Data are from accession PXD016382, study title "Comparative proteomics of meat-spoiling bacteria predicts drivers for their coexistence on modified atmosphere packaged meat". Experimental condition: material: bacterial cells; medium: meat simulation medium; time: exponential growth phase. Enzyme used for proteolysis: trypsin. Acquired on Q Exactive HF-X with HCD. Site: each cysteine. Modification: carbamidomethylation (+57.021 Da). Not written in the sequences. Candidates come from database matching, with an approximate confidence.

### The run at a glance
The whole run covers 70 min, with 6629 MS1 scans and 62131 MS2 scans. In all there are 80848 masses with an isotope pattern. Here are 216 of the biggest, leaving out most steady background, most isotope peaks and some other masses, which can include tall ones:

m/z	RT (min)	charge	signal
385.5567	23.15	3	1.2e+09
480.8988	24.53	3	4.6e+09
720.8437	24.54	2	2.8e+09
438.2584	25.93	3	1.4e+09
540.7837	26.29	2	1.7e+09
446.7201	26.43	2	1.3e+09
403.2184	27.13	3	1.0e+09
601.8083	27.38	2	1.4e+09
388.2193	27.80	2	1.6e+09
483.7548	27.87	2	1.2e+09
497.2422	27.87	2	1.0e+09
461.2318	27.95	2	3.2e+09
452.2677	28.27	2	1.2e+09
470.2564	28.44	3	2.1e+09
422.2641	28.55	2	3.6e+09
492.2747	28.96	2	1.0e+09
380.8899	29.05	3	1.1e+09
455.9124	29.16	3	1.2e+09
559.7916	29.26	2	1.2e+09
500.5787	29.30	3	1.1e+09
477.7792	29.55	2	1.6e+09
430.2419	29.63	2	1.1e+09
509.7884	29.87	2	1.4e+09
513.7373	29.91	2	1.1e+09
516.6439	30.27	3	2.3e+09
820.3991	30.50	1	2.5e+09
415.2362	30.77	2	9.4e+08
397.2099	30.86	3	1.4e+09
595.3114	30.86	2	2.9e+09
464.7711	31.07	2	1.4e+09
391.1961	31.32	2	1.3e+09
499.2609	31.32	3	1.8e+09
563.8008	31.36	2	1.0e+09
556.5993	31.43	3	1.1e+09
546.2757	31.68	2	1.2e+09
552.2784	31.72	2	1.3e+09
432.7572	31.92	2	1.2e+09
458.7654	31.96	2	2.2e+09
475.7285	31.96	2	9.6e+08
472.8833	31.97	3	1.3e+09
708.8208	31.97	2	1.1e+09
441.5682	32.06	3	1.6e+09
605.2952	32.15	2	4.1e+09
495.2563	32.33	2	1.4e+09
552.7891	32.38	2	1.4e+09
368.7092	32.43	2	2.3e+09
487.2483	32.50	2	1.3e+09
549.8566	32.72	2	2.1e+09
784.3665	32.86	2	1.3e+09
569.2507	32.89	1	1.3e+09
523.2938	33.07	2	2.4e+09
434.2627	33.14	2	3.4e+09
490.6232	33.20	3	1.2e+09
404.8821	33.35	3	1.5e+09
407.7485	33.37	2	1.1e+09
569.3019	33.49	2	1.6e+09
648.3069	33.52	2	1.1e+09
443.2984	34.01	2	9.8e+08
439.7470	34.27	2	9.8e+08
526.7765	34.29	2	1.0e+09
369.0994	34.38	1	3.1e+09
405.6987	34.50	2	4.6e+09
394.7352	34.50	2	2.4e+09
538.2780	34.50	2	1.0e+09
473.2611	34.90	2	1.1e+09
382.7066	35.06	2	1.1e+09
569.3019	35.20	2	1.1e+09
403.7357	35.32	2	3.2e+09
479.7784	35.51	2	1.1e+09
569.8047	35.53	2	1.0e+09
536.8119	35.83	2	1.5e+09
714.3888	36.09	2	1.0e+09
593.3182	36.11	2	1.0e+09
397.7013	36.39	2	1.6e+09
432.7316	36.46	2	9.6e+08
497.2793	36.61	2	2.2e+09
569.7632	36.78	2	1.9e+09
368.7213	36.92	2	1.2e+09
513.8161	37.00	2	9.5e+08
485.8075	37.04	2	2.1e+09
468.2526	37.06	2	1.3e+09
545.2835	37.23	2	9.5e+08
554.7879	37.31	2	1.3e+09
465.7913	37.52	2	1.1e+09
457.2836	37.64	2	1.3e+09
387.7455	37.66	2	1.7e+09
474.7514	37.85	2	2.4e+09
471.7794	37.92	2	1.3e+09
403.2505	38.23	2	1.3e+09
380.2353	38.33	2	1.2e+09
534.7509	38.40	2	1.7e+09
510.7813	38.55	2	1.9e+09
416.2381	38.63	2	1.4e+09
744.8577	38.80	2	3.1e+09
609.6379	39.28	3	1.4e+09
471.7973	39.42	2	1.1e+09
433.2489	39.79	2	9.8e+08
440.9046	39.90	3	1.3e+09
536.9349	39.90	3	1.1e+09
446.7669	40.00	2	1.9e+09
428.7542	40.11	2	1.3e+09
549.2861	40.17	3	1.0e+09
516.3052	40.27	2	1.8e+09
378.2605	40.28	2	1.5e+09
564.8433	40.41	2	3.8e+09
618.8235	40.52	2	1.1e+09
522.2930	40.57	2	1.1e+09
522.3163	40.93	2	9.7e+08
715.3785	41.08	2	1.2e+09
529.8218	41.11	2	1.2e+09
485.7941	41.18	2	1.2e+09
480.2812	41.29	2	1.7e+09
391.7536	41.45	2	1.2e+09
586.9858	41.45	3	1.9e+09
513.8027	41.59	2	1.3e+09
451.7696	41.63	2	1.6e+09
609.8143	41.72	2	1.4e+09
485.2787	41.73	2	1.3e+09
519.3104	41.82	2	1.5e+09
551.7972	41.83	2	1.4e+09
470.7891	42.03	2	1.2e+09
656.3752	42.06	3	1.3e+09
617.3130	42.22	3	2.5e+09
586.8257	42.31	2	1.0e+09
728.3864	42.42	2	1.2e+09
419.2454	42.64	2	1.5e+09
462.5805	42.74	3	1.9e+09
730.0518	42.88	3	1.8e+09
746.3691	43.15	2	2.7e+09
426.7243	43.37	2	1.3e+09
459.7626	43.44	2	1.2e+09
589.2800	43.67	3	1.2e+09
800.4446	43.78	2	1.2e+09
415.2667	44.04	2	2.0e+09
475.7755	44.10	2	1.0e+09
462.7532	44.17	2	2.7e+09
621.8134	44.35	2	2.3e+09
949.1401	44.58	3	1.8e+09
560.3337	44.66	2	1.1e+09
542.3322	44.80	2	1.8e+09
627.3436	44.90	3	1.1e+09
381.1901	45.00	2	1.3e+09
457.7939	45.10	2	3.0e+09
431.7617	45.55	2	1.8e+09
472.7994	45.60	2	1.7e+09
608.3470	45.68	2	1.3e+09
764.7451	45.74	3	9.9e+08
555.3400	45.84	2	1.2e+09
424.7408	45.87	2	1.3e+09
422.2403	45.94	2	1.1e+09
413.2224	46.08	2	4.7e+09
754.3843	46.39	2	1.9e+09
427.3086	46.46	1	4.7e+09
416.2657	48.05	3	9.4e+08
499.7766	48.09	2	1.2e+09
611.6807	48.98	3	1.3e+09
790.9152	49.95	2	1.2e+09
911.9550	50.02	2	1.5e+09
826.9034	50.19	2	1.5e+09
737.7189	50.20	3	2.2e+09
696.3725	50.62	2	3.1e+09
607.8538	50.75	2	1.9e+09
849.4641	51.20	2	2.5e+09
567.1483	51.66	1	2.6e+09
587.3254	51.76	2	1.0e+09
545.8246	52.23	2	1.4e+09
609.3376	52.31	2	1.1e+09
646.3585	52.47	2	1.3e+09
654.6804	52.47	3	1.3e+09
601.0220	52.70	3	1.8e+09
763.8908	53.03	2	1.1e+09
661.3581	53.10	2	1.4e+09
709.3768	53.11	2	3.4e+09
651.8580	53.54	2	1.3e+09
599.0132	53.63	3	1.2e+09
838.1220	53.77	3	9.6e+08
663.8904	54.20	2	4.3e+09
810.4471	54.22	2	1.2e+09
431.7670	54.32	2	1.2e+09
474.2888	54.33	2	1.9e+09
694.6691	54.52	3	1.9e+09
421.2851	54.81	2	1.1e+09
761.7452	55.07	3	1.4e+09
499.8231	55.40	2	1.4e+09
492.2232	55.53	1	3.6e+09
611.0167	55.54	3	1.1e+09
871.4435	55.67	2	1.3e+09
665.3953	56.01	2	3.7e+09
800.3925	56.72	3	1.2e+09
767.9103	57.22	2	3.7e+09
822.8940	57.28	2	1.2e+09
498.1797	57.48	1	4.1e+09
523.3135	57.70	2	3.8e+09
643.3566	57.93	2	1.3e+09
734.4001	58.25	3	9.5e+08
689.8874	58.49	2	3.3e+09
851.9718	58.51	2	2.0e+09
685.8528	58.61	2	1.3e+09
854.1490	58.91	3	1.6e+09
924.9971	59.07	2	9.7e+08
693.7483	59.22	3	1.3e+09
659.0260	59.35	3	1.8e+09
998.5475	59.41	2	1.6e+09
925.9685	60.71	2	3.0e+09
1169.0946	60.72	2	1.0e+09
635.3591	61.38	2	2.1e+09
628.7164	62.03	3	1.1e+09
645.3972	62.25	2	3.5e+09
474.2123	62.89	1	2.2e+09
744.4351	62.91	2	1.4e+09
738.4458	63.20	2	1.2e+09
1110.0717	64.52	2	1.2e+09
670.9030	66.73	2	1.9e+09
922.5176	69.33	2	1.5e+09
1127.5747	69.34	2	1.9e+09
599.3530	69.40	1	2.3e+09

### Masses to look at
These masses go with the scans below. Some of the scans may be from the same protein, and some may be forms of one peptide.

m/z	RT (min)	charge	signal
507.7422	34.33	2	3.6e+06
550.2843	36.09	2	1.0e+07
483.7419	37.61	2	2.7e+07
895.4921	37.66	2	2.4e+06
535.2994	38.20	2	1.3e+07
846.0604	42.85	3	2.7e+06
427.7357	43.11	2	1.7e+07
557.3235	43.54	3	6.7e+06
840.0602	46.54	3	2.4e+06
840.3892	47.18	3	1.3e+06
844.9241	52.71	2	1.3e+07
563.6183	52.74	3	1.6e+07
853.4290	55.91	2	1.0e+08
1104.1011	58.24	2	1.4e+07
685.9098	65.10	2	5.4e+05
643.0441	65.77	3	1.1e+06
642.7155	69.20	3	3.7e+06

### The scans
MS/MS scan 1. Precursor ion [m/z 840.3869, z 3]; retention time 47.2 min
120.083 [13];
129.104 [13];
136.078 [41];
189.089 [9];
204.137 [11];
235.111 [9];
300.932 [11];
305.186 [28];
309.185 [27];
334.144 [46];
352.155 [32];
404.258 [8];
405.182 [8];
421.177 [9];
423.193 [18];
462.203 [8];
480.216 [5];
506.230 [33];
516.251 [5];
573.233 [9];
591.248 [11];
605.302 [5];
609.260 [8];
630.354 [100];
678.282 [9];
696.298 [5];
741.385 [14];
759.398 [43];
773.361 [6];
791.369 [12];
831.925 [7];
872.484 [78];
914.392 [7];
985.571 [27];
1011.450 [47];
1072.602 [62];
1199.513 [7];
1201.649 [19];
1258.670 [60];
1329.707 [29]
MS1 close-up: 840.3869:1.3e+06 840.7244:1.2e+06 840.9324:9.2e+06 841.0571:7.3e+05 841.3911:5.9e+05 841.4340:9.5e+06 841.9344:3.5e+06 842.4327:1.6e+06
Proposed sequence: FKPNSGELGN(+0.98)GAFGMPGDYTSESR (prob. 45%); else FKPN(+0.98)SGELGNGAFGMPGDYTSESR (prob. 5%)
Fragments explained for the leading candidate: 1011.450 y9, 136.078 imm(Y), 506.230 y9^2, 120.083 imm(F), 591.248 y11-H2O^2, 914.392 y8, 1199.513 y11

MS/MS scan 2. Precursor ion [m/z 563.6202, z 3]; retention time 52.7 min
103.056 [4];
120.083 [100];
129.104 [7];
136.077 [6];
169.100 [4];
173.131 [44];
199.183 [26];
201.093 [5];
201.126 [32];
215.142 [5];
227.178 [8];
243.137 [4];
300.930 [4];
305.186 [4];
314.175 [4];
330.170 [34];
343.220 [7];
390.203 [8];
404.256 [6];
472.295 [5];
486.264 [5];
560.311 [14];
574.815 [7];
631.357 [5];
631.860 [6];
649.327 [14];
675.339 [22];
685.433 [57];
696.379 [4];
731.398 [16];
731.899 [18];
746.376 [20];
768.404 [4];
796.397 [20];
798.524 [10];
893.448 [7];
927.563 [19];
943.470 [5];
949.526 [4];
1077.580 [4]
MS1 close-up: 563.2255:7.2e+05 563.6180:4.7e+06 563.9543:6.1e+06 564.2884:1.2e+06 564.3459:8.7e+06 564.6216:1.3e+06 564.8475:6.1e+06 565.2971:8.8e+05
Proposed sequence: KLEDYFFADGLNEK (prob. 99%)
Peaks accounted for: 120.083 imm(F), 675.339 y6, 746.376 y7, 796.397 b6, 560.311 y5, 649.327 b5, 390.203 y3, 129.104 y1-H2O, 893.448 y8, 136.077 imm(Y), 943.470 b7, 486.264 b4, 768.404 a6
Probably mixed in: SLEIPAIVGTK, 2+, precursor 564.35. Ions: 201.126 b2, 305.186 y3, 330.170 b3, 404.256 y4, 685.433 y7, 798.524 y8, 927.563 y9

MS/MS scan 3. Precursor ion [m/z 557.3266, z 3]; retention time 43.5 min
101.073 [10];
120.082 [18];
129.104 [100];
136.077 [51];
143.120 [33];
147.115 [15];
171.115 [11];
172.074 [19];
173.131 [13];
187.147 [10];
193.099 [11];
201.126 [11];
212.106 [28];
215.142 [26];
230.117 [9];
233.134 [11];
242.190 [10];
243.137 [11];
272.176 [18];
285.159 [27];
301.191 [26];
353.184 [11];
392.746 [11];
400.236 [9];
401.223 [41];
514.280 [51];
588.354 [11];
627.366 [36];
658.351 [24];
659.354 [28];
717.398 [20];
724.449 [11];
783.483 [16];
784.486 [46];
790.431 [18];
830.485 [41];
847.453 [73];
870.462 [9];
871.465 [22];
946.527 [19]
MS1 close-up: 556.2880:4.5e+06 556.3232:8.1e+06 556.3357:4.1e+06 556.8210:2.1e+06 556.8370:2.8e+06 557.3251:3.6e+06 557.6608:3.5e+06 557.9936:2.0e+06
Proposed sequence: IKAPNVTVGYLNQPR (prob. 99%)
Peaks accounted for: 847.453 y7, 514.280 y4, 136.077 imm(Y), 627.366 y5, 946.527 y8, 790.431 y6, 272.176 y2, 724.449 b7, 101.073 imm(Q), 242.190 b2, 400.236 y3
Probably mixed in: NGIIETGLAAR, 2+, precursor 557.82. Ions: 172.074 b2, 285.159 b3, 588.354 y6, 717.398 y7, 830.485 y8

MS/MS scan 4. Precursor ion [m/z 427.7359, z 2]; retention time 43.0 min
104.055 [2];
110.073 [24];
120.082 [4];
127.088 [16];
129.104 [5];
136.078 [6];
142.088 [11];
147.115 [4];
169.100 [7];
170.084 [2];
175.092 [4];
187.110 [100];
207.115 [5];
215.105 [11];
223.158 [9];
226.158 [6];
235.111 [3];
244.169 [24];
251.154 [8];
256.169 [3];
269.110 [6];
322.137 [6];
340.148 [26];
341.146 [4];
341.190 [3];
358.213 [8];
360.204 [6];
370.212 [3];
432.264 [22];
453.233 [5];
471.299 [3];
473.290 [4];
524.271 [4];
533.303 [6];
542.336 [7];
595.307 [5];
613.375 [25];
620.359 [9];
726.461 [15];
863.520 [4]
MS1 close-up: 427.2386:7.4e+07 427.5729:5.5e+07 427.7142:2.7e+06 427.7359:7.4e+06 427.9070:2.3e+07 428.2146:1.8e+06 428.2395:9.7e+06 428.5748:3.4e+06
Proposed sequence: YAFLGAGR (prob. 55%)
Peaks accounted for: 620.359 y6, 136.078 imm(Y), 360.204 y4, 207.115 a2, 473.290 y5, 120.082 imm(F), 235.111 b2

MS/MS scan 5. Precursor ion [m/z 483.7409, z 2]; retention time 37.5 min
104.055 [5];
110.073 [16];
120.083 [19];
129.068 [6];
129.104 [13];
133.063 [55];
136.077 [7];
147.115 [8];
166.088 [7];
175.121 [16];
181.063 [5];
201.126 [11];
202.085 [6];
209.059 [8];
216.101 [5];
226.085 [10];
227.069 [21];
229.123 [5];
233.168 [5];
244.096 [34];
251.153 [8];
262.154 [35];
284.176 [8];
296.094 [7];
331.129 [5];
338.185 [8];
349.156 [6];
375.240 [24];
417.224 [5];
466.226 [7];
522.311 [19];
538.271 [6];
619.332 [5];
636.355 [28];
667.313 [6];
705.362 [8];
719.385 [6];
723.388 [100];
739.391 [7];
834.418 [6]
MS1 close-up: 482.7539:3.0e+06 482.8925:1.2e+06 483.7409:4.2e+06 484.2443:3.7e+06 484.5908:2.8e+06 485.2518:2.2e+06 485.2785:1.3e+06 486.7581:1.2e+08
Proposed sequence: DQSNFLSR (prob. 99%)
Peaks accounted for: 723.388 y6, 262.154 y2, 244.096 b2, 636.355 y5, 375.240 y3, 227.069 b2-NH3, 120.083 imm(F), 522.311 y4, 175.121 y1, 201.126 internal LS, 226.085 b2-H2O, 349.156 internal SNF, 834.418 y7-NH3, 202.085 internal SN, 216.101 a2, 619.332 y5-NH3, 417.224 y7-H2O^2, 331.129 b3

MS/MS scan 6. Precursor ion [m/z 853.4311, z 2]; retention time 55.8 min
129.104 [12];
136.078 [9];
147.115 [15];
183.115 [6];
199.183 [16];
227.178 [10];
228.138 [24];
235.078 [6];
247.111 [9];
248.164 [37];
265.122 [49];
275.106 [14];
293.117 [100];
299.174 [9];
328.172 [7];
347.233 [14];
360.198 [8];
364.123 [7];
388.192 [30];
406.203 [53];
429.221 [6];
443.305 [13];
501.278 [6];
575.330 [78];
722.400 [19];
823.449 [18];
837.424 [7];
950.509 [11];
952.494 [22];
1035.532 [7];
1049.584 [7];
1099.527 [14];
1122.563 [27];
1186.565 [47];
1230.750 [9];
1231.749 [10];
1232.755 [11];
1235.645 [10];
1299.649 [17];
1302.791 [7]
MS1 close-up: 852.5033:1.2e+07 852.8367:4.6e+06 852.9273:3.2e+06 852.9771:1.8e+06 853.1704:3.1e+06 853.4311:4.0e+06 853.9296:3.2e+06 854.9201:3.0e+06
Proposed sequence: unknown

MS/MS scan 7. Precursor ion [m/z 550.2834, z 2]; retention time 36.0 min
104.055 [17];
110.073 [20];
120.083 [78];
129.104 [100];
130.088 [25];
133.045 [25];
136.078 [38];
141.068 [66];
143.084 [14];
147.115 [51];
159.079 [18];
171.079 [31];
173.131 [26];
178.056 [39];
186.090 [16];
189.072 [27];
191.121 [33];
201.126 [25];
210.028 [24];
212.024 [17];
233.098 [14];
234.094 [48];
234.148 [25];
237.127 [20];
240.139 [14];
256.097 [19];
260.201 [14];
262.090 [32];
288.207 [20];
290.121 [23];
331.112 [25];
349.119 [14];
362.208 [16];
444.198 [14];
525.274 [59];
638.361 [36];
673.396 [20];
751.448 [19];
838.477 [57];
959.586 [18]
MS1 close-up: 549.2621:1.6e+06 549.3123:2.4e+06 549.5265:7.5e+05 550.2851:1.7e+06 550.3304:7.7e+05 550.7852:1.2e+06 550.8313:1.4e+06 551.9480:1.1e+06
Proposed sequence: CTSLIYQSK (prob. 99%)
Peaks accounted for: 129.104 y1-H2O, 525.274 y4, 838.477 y7, 147.115 y1, 234.094 a2, 136.078 imm(Y), 638.361 y5, 262.090 b2, 173.131 internal SL-CO, 133.045 a1, 234.148 y2, 201.126 internal SL, 331.112 b3-H2O, 130.088 y1-NH3, 751.448 y6, 362.208 y3, 349.119 b3, 444.198 b4-H2O

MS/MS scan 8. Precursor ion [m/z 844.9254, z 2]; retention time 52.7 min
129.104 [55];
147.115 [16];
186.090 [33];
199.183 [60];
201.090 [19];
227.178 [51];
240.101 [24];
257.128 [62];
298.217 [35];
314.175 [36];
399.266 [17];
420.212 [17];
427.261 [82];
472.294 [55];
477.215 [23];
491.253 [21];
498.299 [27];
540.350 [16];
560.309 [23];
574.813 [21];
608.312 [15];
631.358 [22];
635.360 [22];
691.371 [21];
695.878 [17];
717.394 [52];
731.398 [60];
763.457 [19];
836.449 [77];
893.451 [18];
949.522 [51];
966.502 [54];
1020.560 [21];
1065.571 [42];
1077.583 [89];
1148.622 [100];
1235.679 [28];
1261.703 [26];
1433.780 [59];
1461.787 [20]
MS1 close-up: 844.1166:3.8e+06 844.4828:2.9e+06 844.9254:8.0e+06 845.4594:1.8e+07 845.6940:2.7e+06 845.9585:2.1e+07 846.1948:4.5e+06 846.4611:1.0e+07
Proposed sequence: KLEDYFFADGLNEK (prob. 60%)
Peaks accounted for: 560.309 y5, 893.451 y8, 147.115 y1

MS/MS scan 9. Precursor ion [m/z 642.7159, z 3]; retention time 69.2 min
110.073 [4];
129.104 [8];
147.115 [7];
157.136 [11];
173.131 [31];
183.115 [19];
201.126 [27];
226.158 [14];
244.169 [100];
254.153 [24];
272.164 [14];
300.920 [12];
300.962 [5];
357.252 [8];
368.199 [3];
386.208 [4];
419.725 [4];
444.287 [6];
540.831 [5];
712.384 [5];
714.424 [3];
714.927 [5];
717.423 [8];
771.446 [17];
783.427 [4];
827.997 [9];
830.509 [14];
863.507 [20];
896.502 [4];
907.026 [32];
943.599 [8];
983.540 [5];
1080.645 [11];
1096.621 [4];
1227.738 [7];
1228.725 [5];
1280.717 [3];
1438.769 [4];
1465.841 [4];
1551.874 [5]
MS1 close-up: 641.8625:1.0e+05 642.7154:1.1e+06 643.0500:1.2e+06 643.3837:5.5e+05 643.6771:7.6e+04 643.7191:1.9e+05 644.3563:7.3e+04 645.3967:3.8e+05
Proposed sequence: ISAINSLFHILSSVSIPK (prob. 99%)
Peaks accounted for: 244.169 y2, 907.026 y17^2, 173.131 a2, 201.126 b2, 254.153 b3-H2O, 863.507 y16^2, 183.115 b2-H2O, 771.446 y14^2, 226.158 y2-H2O, 830.509 y8, 272.164 b3, 1080.645 y10, 827.997 y15^2, 357.252 y3, 717.423 y7, 129.104 y1-H2O, 943.599 y9, 1227.738 y11, 147.115 y1, 444.287 y4, 1551.874 b15-H2O, 540.831 y10^2, 983.540 b9, 714.927 y13^2 isotope, 1465.841 b14-NH3, 110.073 imm(H), 1096.621 b10, 386.208 internal SAIN, 714.424 y13^2

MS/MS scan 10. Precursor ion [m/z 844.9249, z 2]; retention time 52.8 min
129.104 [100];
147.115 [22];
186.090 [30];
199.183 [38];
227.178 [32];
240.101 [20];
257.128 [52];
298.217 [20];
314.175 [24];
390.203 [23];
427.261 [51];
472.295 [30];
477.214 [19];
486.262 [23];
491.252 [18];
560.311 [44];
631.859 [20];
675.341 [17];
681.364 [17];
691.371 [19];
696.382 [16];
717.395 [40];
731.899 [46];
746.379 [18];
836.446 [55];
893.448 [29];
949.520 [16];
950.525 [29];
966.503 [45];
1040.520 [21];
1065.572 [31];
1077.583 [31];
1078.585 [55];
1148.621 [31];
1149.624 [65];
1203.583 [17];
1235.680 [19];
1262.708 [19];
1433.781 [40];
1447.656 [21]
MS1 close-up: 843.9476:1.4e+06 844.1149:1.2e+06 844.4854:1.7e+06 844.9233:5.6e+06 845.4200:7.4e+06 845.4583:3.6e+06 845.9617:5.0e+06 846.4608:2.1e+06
Same neutral mass as scan 2, in a different charge state and at about the same time. Shared peaks include scan 2's b4, y3, y5, y6, y7 and y8.
Proposed sequence: KLEDYFFADGLNEK (prob. 99%)
Peaks accounted for: 129.104 y1-H2O, 560.311 y5, 893.448 y8, 486.262 b4, 390.203 y3, 147.115 y1, 1040.520 y9, 1447.656 y12, 746.379 y7, 675.341 y6, 1203.583 y10

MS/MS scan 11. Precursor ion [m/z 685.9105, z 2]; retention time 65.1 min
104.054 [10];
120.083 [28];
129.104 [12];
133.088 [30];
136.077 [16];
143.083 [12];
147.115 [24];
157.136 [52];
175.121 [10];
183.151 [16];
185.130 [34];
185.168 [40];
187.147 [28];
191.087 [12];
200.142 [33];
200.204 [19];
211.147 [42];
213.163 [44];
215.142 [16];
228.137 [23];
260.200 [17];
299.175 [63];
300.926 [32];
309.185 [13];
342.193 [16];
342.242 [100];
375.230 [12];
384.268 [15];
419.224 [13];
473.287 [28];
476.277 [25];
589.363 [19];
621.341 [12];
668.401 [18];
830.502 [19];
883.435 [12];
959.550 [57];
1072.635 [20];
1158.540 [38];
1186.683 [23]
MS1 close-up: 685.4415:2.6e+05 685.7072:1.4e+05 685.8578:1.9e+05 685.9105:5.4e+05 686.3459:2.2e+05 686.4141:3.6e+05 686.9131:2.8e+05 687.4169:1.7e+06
Proposed sequence: ALNIEQIITDLK (prob. 75%)
Peaks accounted for: 299.175 b3, 959.550 y8, 157.136 a2, 185.130 b2, 476.277 y4, 147.115 y1, 1186.683 y10, 1072.635 y9, 830.502 y7, 589.363 y5, 260.200 y2, 129.104 y1-H2O, 375.230 y3

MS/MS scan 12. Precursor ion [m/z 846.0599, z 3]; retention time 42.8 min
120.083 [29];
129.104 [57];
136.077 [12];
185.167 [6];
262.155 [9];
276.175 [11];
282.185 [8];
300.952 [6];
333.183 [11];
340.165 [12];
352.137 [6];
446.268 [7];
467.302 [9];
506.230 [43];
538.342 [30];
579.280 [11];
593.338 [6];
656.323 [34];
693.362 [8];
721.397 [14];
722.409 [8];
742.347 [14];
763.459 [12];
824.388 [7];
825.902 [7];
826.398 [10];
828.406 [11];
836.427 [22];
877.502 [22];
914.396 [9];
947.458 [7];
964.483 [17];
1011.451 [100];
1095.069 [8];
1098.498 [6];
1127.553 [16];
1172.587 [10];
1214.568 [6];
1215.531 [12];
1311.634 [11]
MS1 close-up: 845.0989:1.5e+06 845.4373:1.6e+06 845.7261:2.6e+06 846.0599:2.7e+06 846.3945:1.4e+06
Proposed sequence: FKPNSGELGNGAFGM(+15.99)PGDYTSESR at M+2 (prob. 90%)
Peaks accounted for: 1011.451 y9, 506.230 y9^2, 120.083 imm(F), 742.347 y6, 136.077 imm(Y), 579.280 y5, 276.175 b2, 1172.587 b12, 914.396 y8, 262.155 y2, 352.137 internal FGM(+15.99)

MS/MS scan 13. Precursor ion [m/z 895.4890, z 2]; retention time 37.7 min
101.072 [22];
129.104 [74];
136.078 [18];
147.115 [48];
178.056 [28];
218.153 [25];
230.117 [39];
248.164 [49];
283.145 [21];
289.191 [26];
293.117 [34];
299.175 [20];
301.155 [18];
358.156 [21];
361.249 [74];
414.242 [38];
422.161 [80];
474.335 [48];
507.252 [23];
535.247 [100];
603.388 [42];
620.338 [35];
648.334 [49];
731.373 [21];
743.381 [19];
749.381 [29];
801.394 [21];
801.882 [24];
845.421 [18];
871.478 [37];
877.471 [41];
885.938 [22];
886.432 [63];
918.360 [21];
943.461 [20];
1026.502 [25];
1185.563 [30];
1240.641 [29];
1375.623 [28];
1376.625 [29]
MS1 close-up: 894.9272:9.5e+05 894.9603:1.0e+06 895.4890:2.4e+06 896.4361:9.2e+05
Proposed sequence: unidentified

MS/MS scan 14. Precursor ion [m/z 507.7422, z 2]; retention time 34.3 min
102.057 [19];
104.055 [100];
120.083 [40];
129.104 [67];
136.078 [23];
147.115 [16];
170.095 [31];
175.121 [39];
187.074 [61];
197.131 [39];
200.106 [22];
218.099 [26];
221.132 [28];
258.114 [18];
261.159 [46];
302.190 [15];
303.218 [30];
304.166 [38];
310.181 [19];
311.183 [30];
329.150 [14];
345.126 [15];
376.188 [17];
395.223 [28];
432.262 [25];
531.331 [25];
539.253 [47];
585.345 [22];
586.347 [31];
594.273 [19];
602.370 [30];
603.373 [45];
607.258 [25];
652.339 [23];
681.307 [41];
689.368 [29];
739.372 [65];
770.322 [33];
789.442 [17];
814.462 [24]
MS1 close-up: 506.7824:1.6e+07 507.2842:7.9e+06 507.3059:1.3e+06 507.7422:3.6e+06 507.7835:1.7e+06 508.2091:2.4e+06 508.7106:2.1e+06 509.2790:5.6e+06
Proposed sequence: SGMSIYDNK (prob. 90%)
Peaks accounted for: 104.055 imm(M), 129.104 y1-H2O, 739.372 y6, 539.253 y4, 261.159 y2, 136.078 imm(Y), 652.339 y5, 376.188 y3, 147.115 y1, 345.126 b4-H2O

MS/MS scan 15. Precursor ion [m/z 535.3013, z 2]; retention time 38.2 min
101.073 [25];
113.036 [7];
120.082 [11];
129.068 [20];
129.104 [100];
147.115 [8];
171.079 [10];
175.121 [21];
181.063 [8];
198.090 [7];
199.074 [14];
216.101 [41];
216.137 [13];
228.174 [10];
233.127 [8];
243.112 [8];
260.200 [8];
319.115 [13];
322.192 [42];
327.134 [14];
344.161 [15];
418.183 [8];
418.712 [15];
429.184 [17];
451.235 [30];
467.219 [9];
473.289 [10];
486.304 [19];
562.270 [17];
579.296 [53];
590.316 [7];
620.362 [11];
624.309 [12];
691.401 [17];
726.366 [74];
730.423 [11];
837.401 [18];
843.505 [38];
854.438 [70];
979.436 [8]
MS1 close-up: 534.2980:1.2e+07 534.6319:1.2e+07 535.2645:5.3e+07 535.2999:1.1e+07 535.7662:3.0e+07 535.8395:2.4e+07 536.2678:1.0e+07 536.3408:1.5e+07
Proposed sequence: SKYAFLGAGR (prob. 98%)
Peaks accounted for: 579.296 b5-H2O, 175.121 y1, 691.401 y7, 216.137 b2, 120.082 imm(F), 620.362 y6, 473.289 y5

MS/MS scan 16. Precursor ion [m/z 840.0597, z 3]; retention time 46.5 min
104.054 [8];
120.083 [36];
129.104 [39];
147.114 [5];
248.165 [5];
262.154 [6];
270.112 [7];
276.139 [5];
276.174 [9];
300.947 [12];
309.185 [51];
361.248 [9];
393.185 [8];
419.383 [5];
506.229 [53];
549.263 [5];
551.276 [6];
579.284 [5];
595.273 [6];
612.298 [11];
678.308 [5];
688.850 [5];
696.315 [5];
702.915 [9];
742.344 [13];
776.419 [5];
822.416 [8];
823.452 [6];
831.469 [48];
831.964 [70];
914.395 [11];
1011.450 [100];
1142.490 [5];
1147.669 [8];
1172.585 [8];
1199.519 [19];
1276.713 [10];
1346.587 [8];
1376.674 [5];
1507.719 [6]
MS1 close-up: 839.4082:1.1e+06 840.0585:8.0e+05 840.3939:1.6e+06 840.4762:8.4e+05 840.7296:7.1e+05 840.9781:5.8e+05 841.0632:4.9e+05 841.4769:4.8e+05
Proposed sequence: FKPNSGELGNGAFGMPGDYTSESR (prob. 90%)
Peaks accounted for: 1011.450 y9, 506.229 y9^2, 120.083 imm(F), 1199.519 y11, 742.344 y6, 914.395 y8, 276.174 b2, 104.054 imm(M), 1172.585 b12, 1346.587 y12, 270.112 internal PGD, 551.276 b11^2, 262.154 y2, 1507.719 b15, 1376.674 b14, 579.284 y5, 1142.490 y10, 276.139 internal GAF

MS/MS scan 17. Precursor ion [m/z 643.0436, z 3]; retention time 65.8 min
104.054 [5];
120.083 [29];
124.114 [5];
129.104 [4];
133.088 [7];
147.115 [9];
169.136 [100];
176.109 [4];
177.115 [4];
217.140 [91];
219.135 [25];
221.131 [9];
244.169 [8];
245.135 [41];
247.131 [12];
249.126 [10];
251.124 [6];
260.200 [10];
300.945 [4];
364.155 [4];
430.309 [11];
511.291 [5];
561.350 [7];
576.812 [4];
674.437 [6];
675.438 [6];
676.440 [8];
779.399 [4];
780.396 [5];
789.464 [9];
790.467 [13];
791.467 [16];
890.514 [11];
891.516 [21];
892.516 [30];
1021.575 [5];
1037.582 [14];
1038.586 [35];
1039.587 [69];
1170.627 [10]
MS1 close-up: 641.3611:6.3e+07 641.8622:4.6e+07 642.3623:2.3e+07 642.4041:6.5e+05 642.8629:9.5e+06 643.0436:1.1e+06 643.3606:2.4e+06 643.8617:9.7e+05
Proposed sequence: no confident match

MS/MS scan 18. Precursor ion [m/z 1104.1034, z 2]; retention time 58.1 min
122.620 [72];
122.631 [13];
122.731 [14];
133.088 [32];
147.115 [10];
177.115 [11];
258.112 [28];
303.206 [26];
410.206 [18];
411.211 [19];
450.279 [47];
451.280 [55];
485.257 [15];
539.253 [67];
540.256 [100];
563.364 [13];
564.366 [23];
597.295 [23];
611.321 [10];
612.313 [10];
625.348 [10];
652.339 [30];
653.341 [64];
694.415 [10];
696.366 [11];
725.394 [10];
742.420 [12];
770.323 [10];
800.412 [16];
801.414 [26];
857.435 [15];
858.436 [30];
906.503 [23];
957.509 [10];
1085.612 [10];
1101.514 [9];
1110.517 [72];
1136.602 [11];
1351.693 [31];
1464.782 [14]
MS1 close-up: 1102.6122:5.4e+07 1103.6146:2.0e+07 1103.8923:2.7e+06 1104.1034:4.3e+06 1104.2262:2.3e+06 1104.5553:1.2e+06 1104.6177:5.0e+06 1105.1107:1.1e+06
Proposed sequence: ISLNSNLISQTEPIVFESSK at M+1 (prob. 90%)
Peaks accounted for: 1351.693 y12, 906.503 y8, 597.295 y5, 1464.782 y13, 742.420 b7, 696.366 y6, 1136.602 y10, 611.321 b6-H2O, 147.115 y1, 725.394 b7-NH3, 612.313 b6-NH3

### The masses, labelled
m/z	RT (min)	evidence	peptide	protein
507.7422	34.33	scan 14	SGMSIYDNK	Choloylglycine hydrolase family protein (A0AAW9K8N1)
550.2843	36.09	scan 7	CTSLIYQSK	Choloylglycine hydrolase family protein (A0AAW9K8N1)
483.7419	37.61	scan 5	DQSNFLSR	Choloylglycine hydrolase family protein (A0AAW9K8N1)
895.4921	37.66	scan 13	not assigned	-
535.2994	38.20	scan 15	SKYAFLGAGR	Choloylglycine hydrolase family protein (A0AAW9K8N1)
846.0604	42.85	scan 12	FKPNSGELGNGAFGM(+15.99)PGDYTSESR at M+2	Choloylglycine hydrolase family protein (A0AAW9K8N1)
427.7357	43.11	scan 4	YAFLGAGR (uncertain)	Choloylglycine hydrolase family protein (A0AAW9K8N1), if the peptide is right
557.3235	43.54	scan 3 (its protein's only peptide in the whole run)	IKAPNVTVGYLNQPR	menE (rests on one peptide)
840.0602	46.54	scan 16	FKPNSGELGNGAFGMPGDYTSESR	Choloylglycine hydrolase family protein (A0AAW9K8N1)
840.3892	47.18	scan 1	FKPNSGELGN(+0.98)GAFGMPGDYTSESR (only a guess)	Choloylglycine hydrolase family protein (A0AAW9K8N1), if the peptide is right
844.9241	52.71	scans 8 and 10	KLEDYFFADGLNEK	Choloylglycine hydrolase family protein (A0AAW9K8N1)
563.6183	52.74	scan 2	KLEDYFFADGLNEK	Choloylglycine hydrolase family protein (A0AAW9K8N1)
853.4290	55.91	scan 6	not assigned	-
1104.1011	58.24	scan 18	ISLNSNLISQTEPIVFESSK at M+1	Choloylglycine hydrolase family protein (A0AAW9K8N1)
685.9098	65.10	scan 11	ALNIEQIITDLK (uncertain)	-
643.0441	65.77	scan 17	not assigned	-
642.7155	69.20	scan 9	ISAINSLFHILSSVSIPK	Choloylglycine hydrolase family protein (A0AAW9K8N1)

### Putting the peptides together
- Scans 2, 5, 7, 9, 10, 12, 14, 15, 16 and 18: 8 peptides of Choloylglycine hydrolase family protein (RAK27_17955, A0AAW9K8N1). These scans cover residues 2-18, 51-74, 161-169, 205-228, 246-263 and 302-321 of its 330 residues. Scans 1, 4 and 8 may belong here too.